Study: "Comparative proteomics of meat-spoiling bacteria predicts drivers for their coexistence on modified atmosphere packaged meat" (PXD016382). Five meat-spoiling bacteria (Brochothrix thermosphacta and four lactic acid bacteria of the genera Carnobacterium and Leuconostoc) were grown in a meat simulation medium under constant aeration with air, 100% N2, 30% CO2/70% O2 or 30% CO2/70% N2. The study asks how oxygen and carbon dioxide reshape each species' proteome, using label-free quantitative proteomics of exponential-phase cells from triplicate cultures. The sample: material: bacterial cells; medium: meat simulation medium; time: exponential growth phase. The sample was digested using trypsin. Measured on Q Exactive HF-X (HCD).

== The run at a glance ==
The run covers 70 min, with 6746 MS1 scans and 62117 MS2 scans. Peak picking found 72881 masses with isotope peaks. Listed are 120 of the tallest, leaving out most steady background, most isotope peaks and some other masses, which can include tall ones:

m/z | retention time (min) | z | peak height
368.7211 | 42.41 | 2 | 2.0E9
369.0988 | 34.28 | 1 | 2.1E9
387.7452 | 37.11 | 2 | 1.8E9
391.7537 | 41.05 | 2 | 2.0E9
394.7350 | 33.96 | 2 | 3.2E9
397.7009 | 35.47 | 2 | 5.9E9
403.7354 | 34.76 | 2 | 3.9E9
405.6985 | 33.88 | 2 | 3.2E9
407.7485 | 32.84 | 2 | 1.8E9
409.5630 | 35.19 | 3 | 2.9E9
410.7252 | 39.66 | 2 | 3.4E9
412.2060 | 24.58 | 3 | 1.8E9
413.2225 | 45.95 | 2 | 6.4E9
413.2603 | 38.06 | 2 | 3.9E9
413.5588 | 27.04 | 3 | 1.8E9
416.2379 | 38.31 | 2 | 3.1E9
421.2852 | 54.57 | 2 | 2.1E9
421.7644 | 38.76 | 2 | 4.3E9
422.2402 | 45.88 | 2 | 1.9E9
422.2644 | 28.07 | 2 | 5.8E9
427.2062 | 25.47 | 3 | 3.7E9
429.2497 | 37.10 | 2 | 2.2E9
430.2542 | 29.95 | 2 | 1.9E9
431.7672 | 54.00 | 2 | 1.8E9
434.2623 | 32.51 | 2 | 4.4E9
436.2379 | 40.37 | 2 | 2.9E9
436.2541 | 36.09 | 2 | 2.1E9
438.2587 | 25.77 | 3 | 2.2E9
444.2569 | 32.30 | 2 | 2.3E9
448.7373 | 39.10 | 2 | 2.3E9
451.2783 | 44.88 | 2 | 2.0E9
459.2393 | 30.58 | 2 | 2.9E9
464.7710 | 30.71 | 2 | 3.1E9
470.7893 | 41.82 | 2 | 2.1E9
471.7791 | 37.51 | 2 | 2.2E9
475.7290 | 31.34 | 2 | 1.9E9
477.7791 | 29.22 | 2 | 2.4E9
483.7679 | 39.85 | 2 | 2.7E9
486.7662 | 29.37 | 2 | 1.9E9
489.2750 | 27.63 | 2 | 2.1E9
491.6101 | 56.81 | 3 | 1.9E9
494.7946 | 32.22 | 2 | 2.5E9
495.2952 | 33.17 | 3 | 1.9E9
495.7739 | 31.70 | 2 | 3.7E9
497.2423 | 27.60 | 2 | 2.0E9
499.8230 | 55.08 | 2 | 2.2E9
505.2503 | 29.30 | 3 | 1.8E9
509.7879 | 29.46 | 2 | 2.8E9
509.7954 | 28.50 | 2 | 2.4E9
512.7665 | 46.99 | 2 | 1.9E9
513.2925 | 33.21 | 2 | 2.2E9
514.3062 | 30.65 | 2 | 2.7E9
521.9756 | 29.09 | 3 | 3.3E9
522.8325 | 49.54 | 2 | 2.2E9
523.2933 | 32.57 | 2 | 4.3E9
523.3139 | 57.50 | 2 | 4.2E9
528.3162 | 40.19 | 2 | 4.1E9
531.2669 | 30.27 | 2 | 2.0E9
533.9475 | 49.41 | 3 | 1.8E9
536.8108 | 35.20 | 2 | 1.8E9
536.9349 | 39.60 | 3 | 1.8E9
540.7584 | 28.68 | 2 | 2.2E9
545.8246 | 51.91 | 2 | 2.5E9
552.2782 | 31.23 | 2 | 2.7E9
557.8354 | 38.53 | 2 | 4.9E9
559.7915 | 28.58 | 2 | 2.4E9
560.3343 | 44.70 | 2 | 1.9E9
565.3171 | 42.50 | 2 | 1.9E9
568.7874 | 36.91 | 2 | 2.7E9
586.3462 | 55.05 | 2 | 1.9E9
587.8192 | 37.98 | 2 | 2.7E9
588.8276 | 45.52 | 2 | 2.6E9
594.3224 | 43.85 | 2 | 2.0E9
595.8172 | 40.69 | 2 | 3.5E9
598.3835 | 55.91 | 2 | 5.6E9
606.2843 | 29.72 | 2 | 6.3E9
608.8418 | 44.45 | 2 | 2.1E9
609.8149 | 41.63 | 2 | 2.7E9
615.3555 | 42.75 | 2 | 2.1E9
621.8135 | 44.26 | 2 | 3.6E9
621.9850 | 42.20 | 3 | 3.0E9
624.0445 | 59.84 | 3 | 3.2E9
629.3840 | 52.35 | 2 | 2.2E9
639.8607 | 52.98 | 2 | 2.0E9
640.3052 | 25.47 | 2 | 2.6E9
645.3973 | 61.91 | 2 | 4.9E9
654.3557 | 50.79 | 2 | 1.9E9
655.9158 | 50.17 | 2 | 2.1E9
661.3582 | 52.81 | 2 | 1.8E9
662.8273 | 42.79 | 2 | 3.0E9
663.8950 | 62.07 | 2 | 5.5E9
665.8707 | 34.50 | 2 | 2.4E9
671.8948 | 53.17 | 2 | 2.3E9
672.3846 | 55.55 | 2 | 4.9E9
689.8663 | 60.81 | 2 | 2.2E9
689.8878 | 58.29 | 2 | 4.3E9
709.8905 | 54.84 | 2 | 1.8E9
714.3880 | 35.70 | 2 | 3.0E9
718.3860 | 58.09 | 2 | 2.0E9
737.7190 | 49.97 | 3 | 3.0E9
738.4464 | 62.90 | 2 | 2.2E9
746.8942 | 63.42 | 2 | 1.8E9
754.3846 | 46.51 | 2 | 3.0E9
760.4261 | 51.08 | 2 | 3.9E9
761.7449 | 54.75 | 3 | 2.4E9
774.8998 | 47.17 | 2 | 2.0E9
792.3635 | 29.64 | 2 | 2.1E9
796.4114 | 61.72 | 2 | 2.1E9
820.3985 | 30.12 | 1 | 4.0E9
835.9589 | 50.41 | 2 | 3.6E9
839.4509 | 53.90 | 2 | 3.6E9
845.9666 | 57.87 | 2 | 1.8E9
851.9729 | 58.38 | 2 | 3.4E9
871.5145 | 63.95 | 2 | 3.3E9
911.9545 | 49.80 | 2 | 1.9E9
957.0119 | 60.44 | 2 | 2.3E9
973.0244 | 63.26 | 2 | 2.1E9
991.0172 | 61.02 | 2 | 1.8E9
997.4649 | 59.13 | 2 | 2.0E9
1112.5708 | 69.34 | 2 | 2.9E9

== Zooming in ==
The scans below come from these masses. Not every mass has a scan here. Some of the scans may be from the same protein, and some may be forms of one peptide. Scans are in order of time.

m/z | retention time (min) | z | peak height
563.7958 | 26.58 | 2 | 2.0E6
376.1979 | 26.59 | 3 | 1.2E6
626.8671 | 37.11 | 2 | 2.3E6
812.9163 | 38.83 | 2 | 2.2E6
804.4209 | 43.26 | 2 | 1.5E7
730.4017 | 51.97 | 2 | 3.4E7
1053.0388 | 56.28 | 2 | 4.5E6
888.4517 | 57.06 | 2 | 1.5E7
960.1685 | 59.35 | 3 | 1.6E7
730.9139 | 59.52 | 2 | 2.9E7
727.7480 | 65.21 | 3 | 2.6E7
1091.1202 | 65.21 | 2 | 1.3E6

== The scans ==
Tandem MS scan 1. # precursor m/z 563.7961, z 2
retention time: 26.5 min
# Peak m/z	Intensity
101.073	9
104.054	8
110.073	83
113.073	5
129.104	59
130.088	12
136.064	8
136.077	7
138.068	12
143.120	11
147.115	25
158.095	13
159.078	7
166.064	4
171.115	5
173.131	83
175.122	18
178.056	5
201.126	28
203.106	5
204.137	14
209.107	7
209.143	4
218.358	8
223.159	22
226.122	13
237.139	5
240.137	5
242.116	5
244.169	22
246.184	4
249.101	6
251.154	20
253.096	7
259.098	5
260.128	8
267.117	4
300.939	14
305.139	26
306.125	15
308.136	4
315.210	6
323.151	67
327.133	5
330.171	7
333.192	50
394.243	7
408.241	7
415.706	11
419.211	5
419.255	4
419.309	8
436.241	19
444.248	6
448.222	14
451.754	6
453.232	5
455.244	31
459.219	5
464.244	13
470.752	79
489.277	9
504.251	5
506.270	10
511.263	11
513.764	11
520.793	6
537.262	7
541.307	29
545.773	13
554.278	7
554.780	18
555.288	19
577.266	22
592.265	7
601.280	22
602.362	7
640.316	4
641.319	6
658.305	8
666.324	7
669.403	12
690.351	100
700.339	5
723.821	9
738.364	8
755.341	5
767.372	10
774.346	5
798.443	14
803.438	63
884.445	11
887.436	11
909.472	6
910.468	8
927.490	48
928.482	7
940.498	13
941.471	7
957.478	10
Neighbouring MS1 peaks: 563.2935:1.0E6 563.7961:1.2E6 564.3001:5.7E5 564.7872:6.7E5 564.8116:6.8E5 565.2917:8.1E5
Interpretation: NAHIIEDGTR selected as M+1
Confidence: firm, 99%
Peak labels: 110.073: imm. H, 158.095: a2+, 175.122: y1+, 305.139: b3-H2O+, 306.125: b3-NH3+, 323.151: b3+, 333.192: y3+, 419.211: b4-NH3+, 448.222: y4+, 470.752: y8++, 506.270: y9++, 554.780: precursor-NH3++, 577.266: y5+, 690.351: y6+, 803.438: y7+, 940.498: y8+

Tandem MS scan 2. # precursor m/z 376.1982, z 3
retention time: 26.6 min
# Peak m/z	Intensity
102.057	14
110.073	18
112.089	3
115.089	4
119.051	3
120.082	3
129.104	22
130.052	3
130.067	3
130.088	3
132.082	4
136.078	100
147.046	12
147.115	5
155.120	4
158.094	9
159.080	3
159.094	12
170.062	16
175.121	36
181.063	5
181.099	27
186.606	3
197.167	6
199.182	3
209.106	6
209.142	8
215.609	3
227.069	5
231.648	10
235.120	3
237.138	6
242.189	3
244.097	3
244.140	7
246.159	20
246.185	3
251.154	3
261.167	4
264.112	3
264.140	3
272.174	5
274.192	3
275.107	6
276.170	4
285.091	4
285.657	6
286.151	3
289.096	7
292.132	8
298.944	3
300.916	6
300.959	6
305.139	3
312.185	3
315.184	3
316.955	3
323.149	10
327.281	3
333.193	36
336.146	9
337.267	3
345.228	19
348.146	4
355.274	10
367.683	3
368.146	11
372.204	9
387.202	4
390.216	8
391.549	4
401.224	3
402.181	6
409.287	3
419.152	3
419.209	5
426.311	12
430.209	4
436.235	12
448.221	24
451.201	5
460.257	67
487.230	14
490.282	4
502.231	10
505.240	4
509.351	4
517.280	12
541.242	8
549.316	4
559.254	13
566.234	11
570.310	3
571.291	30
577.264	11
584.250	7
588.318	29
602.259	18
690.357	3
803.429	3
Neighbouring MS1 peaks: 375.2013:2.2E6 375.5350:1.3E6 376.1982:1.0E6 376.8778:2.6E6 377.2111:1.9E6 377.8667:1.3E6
Interpretation: NAHIIEDGTR selected as M+1
Confidence: firm, 99%
Peak labels: 102.057: imm. E, 110.073: imm. H, 112.089: imm. R-NH3, 158.094: a2+, 175.121: y1+, 215.609: y4-H2O++, 276.170: y2+, 305.139: b3-H2O+, 315.184: y3-H2O+, 323.149: b3+, 333.193: y3+, 419.209: b4-NH3+, 430.209: y4-H2O+, 436.235: b4+, 448.221: y4+, 549.316: b5+, 559.254: y5-H2O+, 577.264: y5+, 690.357: y6+, 803.429: y7+

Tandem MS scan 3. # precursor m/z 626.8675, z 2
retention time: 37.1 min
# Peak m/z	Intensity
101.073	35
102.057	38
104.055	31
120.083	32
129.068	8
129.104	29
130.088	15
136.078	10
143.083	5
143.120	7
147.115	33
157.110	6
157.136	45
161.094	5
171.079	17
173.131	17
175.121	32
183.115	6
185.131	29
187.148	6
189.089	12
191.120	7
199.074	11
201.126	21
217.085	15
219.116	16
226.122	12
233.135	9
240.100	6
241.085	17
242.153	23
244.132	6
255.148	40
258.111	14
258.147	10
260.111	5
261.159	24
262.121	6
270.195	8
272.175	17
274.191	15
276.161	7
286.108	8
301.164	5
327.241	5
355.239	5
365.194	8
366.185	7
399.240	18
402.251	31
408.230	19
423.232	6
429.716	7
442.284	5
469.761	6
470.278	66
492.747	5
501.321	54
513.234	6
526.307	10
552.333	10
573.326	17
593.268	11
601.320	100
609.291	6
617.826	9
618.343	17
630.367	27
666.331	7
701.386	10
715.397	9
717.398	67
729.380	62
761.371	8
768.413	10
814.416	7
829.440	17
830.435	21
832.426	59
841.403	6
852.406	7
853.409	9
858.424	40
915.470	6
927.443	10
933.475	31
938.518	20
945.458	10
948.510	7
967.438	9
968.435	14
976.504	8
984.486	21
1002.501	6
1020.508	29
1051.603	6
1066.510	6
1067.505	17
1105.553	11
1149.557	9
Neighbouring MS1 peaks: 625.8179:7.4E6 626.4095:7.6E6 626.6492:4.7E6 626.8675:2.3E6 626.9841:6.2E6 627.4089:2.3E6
Interpretation: VTIGIENQHIK selected as M+1
Confidence: tentative, 45%
Peak labels: 101.073: imm. Q, 102.057: imm. E, 129.104: y1-H2O+, 130.088: y1-NH3+, 147.115: y1+, 173.131: a2+, 183.115: b2-H2O+, 201.126: b2+, 469.761: y8++, 526.307: y9++, 768.413: y6+, 938.518: y8+, 1051.603: y9+

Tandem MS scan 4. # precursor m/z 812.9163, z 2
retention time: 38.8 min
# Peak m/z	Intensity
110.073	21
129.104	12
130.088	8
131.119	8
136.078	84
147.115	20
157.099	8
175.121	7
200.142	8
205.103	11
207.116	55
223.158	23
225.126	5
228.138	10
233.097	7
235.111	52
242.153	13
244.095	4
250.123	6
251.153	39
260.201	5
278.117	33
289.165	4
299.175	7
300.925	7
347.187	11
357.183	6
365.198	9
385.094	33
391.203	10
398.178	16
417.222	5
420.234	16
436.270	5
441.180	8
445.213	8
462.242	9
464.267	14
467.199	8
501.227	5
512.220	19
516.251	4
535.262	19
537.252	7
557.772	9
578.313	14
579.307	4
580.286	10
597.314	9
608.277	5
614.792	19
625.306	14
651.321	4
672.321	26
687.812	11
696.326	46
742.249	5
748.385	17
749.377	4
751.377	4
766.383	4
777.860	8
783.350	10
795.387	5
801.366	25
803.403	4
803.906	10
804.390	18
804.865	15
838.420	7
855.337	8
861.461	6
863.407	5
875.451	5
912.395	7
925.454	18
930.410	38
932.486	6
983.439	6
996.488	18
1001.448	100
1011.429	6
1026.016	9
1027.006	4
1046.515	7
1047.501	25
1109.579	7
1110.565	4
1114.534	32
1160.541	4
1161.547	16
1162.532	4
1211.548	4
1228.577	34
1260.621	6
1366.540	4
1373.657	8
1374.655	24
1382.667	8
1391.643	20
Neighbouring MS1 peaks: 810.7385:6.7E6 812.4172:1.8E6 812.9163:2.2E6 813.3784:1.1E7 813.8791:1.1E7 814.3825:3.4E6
Interpretation: LQDGTLASSTITM(+15.99)NR selected as M+1
Confidence: good, 90%
Peak labels: 175.121: y1+, 225.126: b2-NH3+, 242.153: b2+, 289.165: y2+, 357.183: b3+, 537.252: y4+, 751.377: y6+, 803.403: precursor-H2O++, 803.906: precursor-NH3++, 838.420: y7+, 925.454: y8+, 932.486: y9-CH4SO+, 996.488: y9+, 1109.579: y10+, 1382.667: y13+

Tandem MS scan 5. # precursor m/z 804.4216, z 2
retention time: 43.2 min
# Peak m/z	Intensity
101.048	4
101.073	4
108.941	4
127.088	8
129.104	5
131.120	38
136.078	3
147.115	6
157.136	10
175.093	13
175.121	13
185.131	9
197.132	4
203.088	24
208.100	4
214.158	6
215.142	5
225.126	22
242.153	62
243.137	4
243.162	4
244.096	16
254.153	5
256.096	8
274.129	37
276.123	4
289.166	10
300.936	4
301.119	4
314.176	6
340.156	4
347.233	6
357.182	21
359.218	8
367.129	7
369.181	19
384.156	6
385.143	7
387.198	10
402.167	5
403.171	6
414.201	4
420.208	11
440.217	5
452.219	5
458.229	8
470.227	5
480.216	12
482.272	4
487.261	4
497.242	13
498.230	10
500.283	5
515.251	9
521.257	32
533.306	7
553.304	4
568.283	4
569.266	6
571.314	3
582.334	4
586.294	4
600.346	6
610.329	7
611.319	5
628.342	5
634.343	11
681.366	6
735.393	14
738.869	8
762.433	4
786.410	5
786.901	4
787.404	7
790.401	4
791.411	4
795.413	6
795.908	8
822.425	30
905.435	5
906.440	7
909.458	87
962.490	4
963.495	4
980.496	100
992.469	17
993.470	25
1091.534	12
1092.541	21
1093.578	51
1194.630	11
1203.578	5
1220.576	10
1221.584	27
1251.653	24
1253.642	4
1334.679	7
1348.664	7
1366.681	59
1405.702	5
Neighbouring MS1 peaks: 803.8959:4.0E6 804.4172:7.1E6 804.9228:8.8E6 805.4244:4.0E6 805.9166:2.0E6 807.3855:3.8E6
Interpretation: LQDGTLASSTITMNR
Confidence: firm, 99%
Peak labels: 101.073: imm. Q, 157.136: internal LA-CO, 175.121: y1+, 185.131: internal LA, 197.132: internal TL-H2O, 214.158: a2+, 215.142: internal TL, 225.126: b2-NH3+, 242.153: b2+, 244.096: internal QD, 276.123: internal SST, 289.166: y2+, 301.119: internal QDG, 340.156: b3-NH3+, 357.182: b3+, 402.167: internal QDGT, 414.201: b4+, 420.208: y3+, 487.261: a5+, 497.242: b5-H2O+, 498.230: b5-NH3+, 515.251: b5+, 521.257: y4+, 600.346: a6+, 610.329: b6-H2O+, 628.342: b6+, 634.343: y5+, 681.366: b7-H2O+, 735.393: y6+, 738.869: y14-H2O++, 786.410: b8+, 795.413: precursor-H2O++, 795.908: precursor-NH3++, 822.425: y7+, 909.458: y8+, 962.490: y9-H2O+, 963.495: y9-H2O+ isotope, 980.496: y9+, 1093.578: y10+, 1194.630: y11+, 1251.653: y12+, 1348.664: y13-H2O+, 1366.681: y13+
Apparently also in the isolation window: AMAIEVSDEQGESLK (2+), giving 147.115: y1+, 203.088: b2+, 347.233: y3+, 790.401: y7+, 905.435: y8+, 992.469: y9+, 1091.534: y10+, 1220.576: y11+

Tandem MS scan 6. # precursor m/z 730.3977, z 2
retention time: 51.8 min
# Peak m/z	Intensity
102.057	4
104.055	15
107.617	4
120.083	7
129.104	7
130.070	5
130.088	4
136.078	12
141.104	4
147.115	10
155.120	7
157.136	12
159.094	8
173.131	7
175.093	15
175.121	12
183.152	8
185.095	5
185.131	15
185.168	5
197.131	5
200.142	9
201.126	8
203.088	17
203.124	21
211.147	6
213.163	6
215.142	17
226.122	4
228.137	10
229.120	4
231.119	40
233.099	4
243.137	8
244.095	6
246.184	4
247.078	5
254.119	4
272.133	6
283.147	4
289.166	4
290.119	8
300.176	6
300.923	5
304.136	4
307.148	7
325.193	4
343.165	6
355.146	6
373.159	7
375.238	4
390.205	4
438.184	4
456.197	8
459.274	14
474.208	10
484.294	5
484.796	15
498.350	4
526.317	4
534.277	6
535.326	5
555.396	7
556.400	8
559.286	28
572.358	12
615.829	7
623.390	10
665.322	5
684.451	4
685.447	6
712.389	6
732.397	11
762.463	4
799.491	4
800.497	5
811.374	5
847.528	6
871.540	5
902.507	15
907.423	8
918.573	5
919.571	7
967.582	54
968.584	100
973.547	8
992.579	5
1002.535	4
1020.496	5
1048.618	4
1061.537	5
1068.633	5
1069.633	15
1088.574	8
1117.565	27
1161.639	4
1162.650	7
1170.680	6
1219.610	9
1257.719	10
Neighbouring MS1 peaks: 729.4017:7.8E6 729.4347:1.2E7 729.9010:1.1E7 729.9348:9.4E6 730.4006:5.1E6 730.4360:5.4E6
Interpretation: MASTTPANILGLNR selected as M+1
Confidence: firm, 99%
Peak labels: 104.055: imm. M, 175.093: a2+, 175.121: y1+, 203.088: b2+, 283.147: internal PAN, 289.166: y2+, 290.119: b3+, 373.159: b4-H2O+, 459.274: y4+, 474.208: b5-H2O+, 484.294: y9++, 484.796: y9++ isotope, 572.358: y5+, 685.447: y6+, 799.491: y7+, 800.497: y7+ isotope, 967.582: y9+, 968.584: y9+ isotope, 1068.633: y10+, 1069.633: y10+ isotope

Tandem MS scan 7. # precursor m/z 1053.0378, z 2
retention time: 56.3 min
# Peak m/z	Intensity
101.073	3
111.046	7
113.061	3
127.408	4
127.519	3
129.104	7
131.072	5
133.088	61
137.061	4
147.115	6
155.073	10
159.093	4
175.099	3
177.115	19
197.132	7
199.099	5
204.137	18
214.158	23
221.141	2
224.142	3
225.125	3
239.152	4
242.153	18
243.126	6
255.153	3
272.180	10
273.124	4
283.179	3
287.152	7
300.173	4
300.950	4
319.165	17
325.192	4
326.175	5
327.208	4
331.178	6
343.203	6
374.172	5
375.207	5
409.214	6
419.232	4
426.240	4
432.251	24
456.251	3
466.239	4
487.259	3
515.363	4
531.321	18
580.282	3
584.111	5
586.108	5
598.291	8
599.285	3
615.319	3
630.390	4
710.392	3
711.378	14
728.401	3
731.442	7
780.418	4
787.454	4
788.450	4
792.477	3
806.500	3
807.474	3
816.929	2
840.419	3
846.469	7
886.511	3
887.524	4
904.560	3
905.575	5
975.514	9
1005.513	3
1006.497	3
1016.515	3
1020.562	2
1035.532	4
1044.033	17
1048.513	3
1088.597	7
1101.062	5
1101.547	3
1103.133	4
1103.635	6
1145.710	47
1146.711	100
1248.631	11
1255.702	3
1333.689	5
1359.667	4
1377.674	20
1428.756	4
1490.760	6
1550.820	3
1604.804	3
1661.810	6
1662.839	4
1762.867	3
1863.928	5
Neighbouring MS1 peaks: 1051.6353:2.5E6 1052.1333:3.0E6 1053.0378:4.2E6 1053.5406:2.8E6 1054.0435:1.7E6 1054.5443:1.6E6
Interpretation: QITTGNIEC(+57.02)LEDTVVLDGK
Confidence: firm, 99%
Peak labels: 101.073: a1+, 129.104: y1-H2O+, 147.115: y1+, 204.137: y2+, 214.158: a2+, 224.142: b2-H2O+, 225.125: b2-NH3+, 242.153: b2+, 273.124: internal TGN, 319.165: y3+, 325.192: b3-H2O+, 326.175: b3-NH3+, 343.203: b3+, 374.172: internal TTGN, 426.240: b4-H2O+, 432.251: y4+, 531.321: y5+, 598.291: b6-NH3+, 615.319: b6+, 630.390: y6+, 710.392: b7-H2O+, 711.378: b7-NH3+, 728.401: b7+, 731.442: y7+, 840.419: b8-NH3+, 846.469: y8+, 975.514: y9+, 1044.033: precursor-H2O++, 1088.597: y10+, 1248.631: y11+, 1359.667: y12-H2O+, 1377.674: y12+, 1490.760: y13+, 1604.804: y14+, 1762.867: y16+, 1863.928: y17+

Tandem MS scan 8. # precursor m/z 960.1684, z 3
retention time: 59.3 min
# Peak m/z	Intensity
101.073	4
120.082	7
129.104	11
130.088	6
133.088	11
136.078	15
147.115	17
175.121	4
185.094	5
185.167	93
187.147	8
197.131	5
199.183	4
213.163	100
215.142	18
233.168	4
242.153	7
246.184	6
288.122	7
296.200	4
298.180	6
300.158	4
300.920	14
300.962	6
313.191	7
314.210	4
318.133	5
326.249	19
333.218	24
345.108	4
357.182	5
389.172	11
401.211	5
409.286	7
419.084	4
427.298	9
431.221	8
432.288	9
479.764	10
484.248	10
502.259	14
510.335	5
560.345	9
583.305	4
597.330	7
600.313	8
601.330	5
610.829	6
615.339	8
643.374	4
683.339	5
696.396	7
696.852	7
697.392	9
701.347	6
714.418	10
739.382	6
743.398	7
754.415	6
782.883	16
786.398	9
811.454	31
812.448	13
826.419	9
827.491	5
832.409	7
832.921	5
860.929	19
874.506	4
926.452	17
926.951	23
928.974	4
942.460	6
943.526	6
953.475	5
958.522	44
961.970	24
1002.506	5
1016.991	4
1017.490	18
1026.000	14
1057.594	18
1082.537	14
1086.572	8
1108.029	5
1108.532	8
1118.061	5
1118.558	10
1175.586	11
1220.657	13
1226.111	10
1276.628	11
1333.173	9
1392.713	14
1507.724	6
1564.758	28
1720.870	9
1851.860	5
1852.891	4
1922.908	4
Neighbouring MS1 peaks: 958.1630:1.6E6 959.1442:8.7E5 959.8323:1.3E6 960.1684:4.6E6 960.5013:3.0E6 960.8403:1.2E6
Interpretation: LVLTTDALQAMGVGDGDYVFGGHQVSVK selected as M+1
Confidence: fair, 65%
Other possibilities: IVLTTDALQAMGVGDGDYVFGGHQVSVK selected as M+1 (speculative, 35%)
The sequence fits with Ile and with Leu.
Peak labels (best match): 101.073: imm. Q, 120.082: imm. F, 129.104: y1-H2O+, 130.088: y1-NH3+, 136.078: imm. Y, 147.115: y1+, 185.167: a2+, 187.147: internal LT-CO, 197.131: internal LT-H2O, 213.163: b2+, 215.142: internal LT, 242.153: internal LQ, 246.184: y2+, 288.122: internal TDA, 296.200: internal VLT-H2O, 300.158: internal DAL, 313.191: internal ALQ, 314.210: internal VLT, 318.133: internal TTD, 326.249: b3+, 333.218: y3+, 345.108: internal GDGD, 389.172: internal TTDA, 401.211: internal TDAL, 409.286: b4-H2O+, 427.298: b4+, 431.221: internal LTTD, 432.288: y4+, 479.764: y9++, 510.335: b5-H2O+, 560.345: y5+, 610.829: y11++, 643.374: b6+, 696.396: b7-H2O+, 696.852: y13++, 714.418: b7+, 782.883: y15++, 811.454: y8+, 827.491: b8+, 832.409: y16++, 860.929: y17++, 926.452: y18++, 926.951: y18++ isotope, 958.522: y9+, 961.970: y19++, 1016.991: y20-H2O++, 1017.490: y20-NH3++, 1026.000: y20++, 1057.594: y10+, 1082.537: y21++, 1118.061: y22++, 1118.558: y22++ isotope, 1175.586: y23++, 1220.657: y11+, 1226.111: y24++, 1276.628: y25++, 1333.173: y26++, 1392.713: y13+, 1507.724: y14+, 1564.758: y15+, 1720.870: y17+, 1922.908: y19+

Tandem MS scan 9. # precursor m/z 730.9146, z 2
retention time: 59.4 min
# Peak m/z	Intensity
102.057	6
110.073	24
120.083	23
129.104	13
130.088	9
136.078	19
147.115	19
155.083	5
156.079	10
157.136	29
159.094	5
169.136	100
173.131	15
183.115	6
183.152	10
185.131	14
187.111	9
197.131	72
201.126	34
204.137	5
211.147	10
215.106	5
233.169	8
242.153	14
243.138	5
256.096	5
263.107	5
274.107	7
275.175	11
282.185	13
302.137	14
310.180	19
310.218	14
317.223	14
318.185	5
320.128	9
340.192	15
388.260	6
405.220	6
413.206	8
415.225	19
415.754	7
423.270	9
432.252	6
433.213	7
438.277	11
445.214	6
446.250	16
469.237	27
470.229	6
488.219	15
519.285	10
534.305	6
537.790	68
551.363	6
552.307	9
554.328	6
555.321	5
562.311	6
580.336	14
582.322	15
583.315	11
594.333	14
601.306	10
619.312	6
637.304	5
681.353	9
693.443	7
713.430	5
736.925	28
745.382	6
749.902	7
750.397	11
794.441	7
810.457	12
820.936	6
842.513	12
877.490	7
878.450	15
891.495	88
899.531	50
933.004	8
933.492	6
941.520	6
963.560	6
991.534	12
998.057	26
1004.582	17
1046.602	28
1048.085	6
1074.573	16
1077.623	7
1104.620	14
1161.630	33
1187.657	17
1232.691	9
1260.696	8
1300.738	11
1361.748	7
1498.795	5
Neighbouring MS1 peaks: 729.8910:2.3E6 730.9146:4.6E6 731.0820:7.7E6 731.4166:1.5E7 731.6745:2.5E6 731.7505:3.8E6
Interpretation: LSVDFGIPLSDGIK
Confidence: firm, 98%
Peak labels: 120.083: imm. F, 129.104: y1-H2O+, 130.088: y1-NH3+, 147.115: y1+, 173.131: a2+, 183.115: b2-H2O+, 201.126: b2+, 282.185: b3-H2O+, 302.137: internal SVD, 317.223: y3+, 318.185: internal FGI, 320.128: internal DFG, 413.206: internal PLSD, 415.225: b4+, 432.252: y4+, 433.213: internal DFGI, 470.229: internal PLSDG, 519.285: y5+, 583.315: internal PLSDGI, 601.306: b6-H2O+, 619.312: b6+, 842.513: y8+, 899.531: y9+, 1046.602: y10+, 1161.630: y11+, 1260.696: y12+

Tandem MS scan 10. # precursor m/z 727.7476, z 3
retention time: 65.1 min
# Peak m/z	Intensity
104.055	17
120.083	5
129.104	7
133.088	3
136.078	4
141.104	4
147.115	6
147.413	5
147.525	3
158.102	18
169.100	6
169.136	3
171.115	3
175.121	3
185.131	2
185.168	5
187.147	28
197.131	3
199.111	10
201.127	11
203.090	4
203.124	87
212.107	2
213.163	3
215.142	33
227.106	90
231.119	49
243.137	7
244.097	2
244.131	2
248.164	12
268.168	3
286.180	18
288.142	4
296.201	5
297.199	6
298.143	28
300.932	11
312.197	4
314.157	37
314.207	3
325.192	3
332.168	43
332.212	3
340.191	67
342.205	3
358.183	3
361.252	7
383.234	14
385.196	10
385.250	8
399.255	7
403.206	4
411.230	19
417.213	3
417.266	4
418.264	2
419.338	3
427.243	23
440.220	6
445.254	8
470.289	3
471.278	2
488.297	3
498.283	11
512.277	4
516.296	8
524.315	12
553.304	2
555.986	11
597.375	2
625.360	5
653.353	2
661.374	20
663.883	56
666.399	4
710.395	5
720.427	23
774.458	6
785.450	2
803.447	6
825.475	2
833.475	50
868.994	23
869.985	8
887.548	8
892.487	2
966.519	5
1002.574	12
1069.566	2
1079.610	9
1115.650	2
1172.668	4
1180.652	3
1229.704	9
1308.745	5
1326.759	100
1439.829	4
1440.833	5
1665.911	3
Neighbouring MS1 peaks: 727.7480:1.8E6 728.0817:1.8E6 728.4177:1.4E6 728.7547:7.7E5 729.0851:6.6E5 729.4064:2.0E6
Interpretation: MVTIAPELPGGIDLIHYLTK
Confidence: firm, 99%
Peak labels: 104.055: imm. M, 129.104: y1-H2O+, 136.078: imm. Y, 141.104: internal AP-CO, 147.115: y1+, 169.100: internal AP, 171.115: internal GI, 185.131: internal IA, 187.147: internal TI-CO, 197.131: internal TI-H2O, 199.111: internal PE-CO, 201.127: internal VT, 203.124: a2+, 212.107: internal PGG, 215.142: internal TI, 227.106: internal PE, 231.119: b2+, 243.137: internal EL, 248.164: y2+, 268.168: internal LPG, 286.180: internal TIA, 298.143: internal APE, 314.157: b3-H2O+, 325.192: internal LPGG, 332.168: b3+, 340.191: internal PEL, 342.205: internal IDL, 361.252: y3+, 383.234: internal TIAP, 385.250: internal VTIA, 411.230: internal IAPE, 427.243: b4-H2O+, 440.220: internal PGGID, 445.254: b4+, 488.297: a5+, 498.283: b5-H2O+, 516.296: b5+, 524.315: y4+, 553.304: internal PGGIDL, 661.374: y5+, 663.883: y12++, 720.427: y13++, 774.458: y6+, 833.475: y15++, 868.994: y16++, 887.548: y7+, 1002.574: y8+, 1229.704: y11+, 1308.745: y12-H2O+, 1326.759: y12+

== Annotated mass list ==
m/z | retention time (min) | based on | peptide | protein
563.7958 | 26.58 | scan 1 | NAHIIEDGTR selected as M+1 | nagA
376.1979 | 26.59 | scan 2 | NAHIIEDGTR selected as M+1 | nagA
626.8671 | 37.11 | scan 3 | VTIGIENQHIK selected as M+1 (only a guess) | nagA, if the peptide is right
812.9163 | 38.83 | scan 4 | LQDGTLASSTITM(+15.99)NR selected as M+1 | nagA
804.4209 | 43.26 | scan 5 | LQDGTLASSTITMNR | nagA
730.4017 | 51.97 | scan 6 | MASTTPANILGLNR selected as M+1 | nagA
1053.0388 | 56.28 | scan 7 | QITTGNIEC(+57.02)LEDTVVLDGK | nagA
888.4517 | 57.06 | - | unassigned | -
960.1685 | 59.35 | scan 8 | LVLTTDALQAMGVGDGDYVFGGHQVSVK selected as M+1 (I or L uncertain) | nagA
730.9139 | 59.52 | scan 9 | LSVDFGIPLSDGIK | nagA
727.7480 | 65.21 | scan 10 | MVTIAPELPGGIDLIHYLTK | nagA
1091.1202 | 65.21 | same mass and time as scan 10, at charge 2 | MVTIAPELPGGIDLIHYLTK | nagA

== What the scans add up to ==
- Scans 1, 2, 4, 5, 6, 7, 8, 9 and 10: 7 peptides of N-acetylglucosamine-6-phosphate deacetylase (nagA, A0A7Z8CXP8). These scans cover residues 3-12, 26-44, 163-182, 265-292, 298-312 and 316-343 of its 375 residues. Scan 3 may belong here too.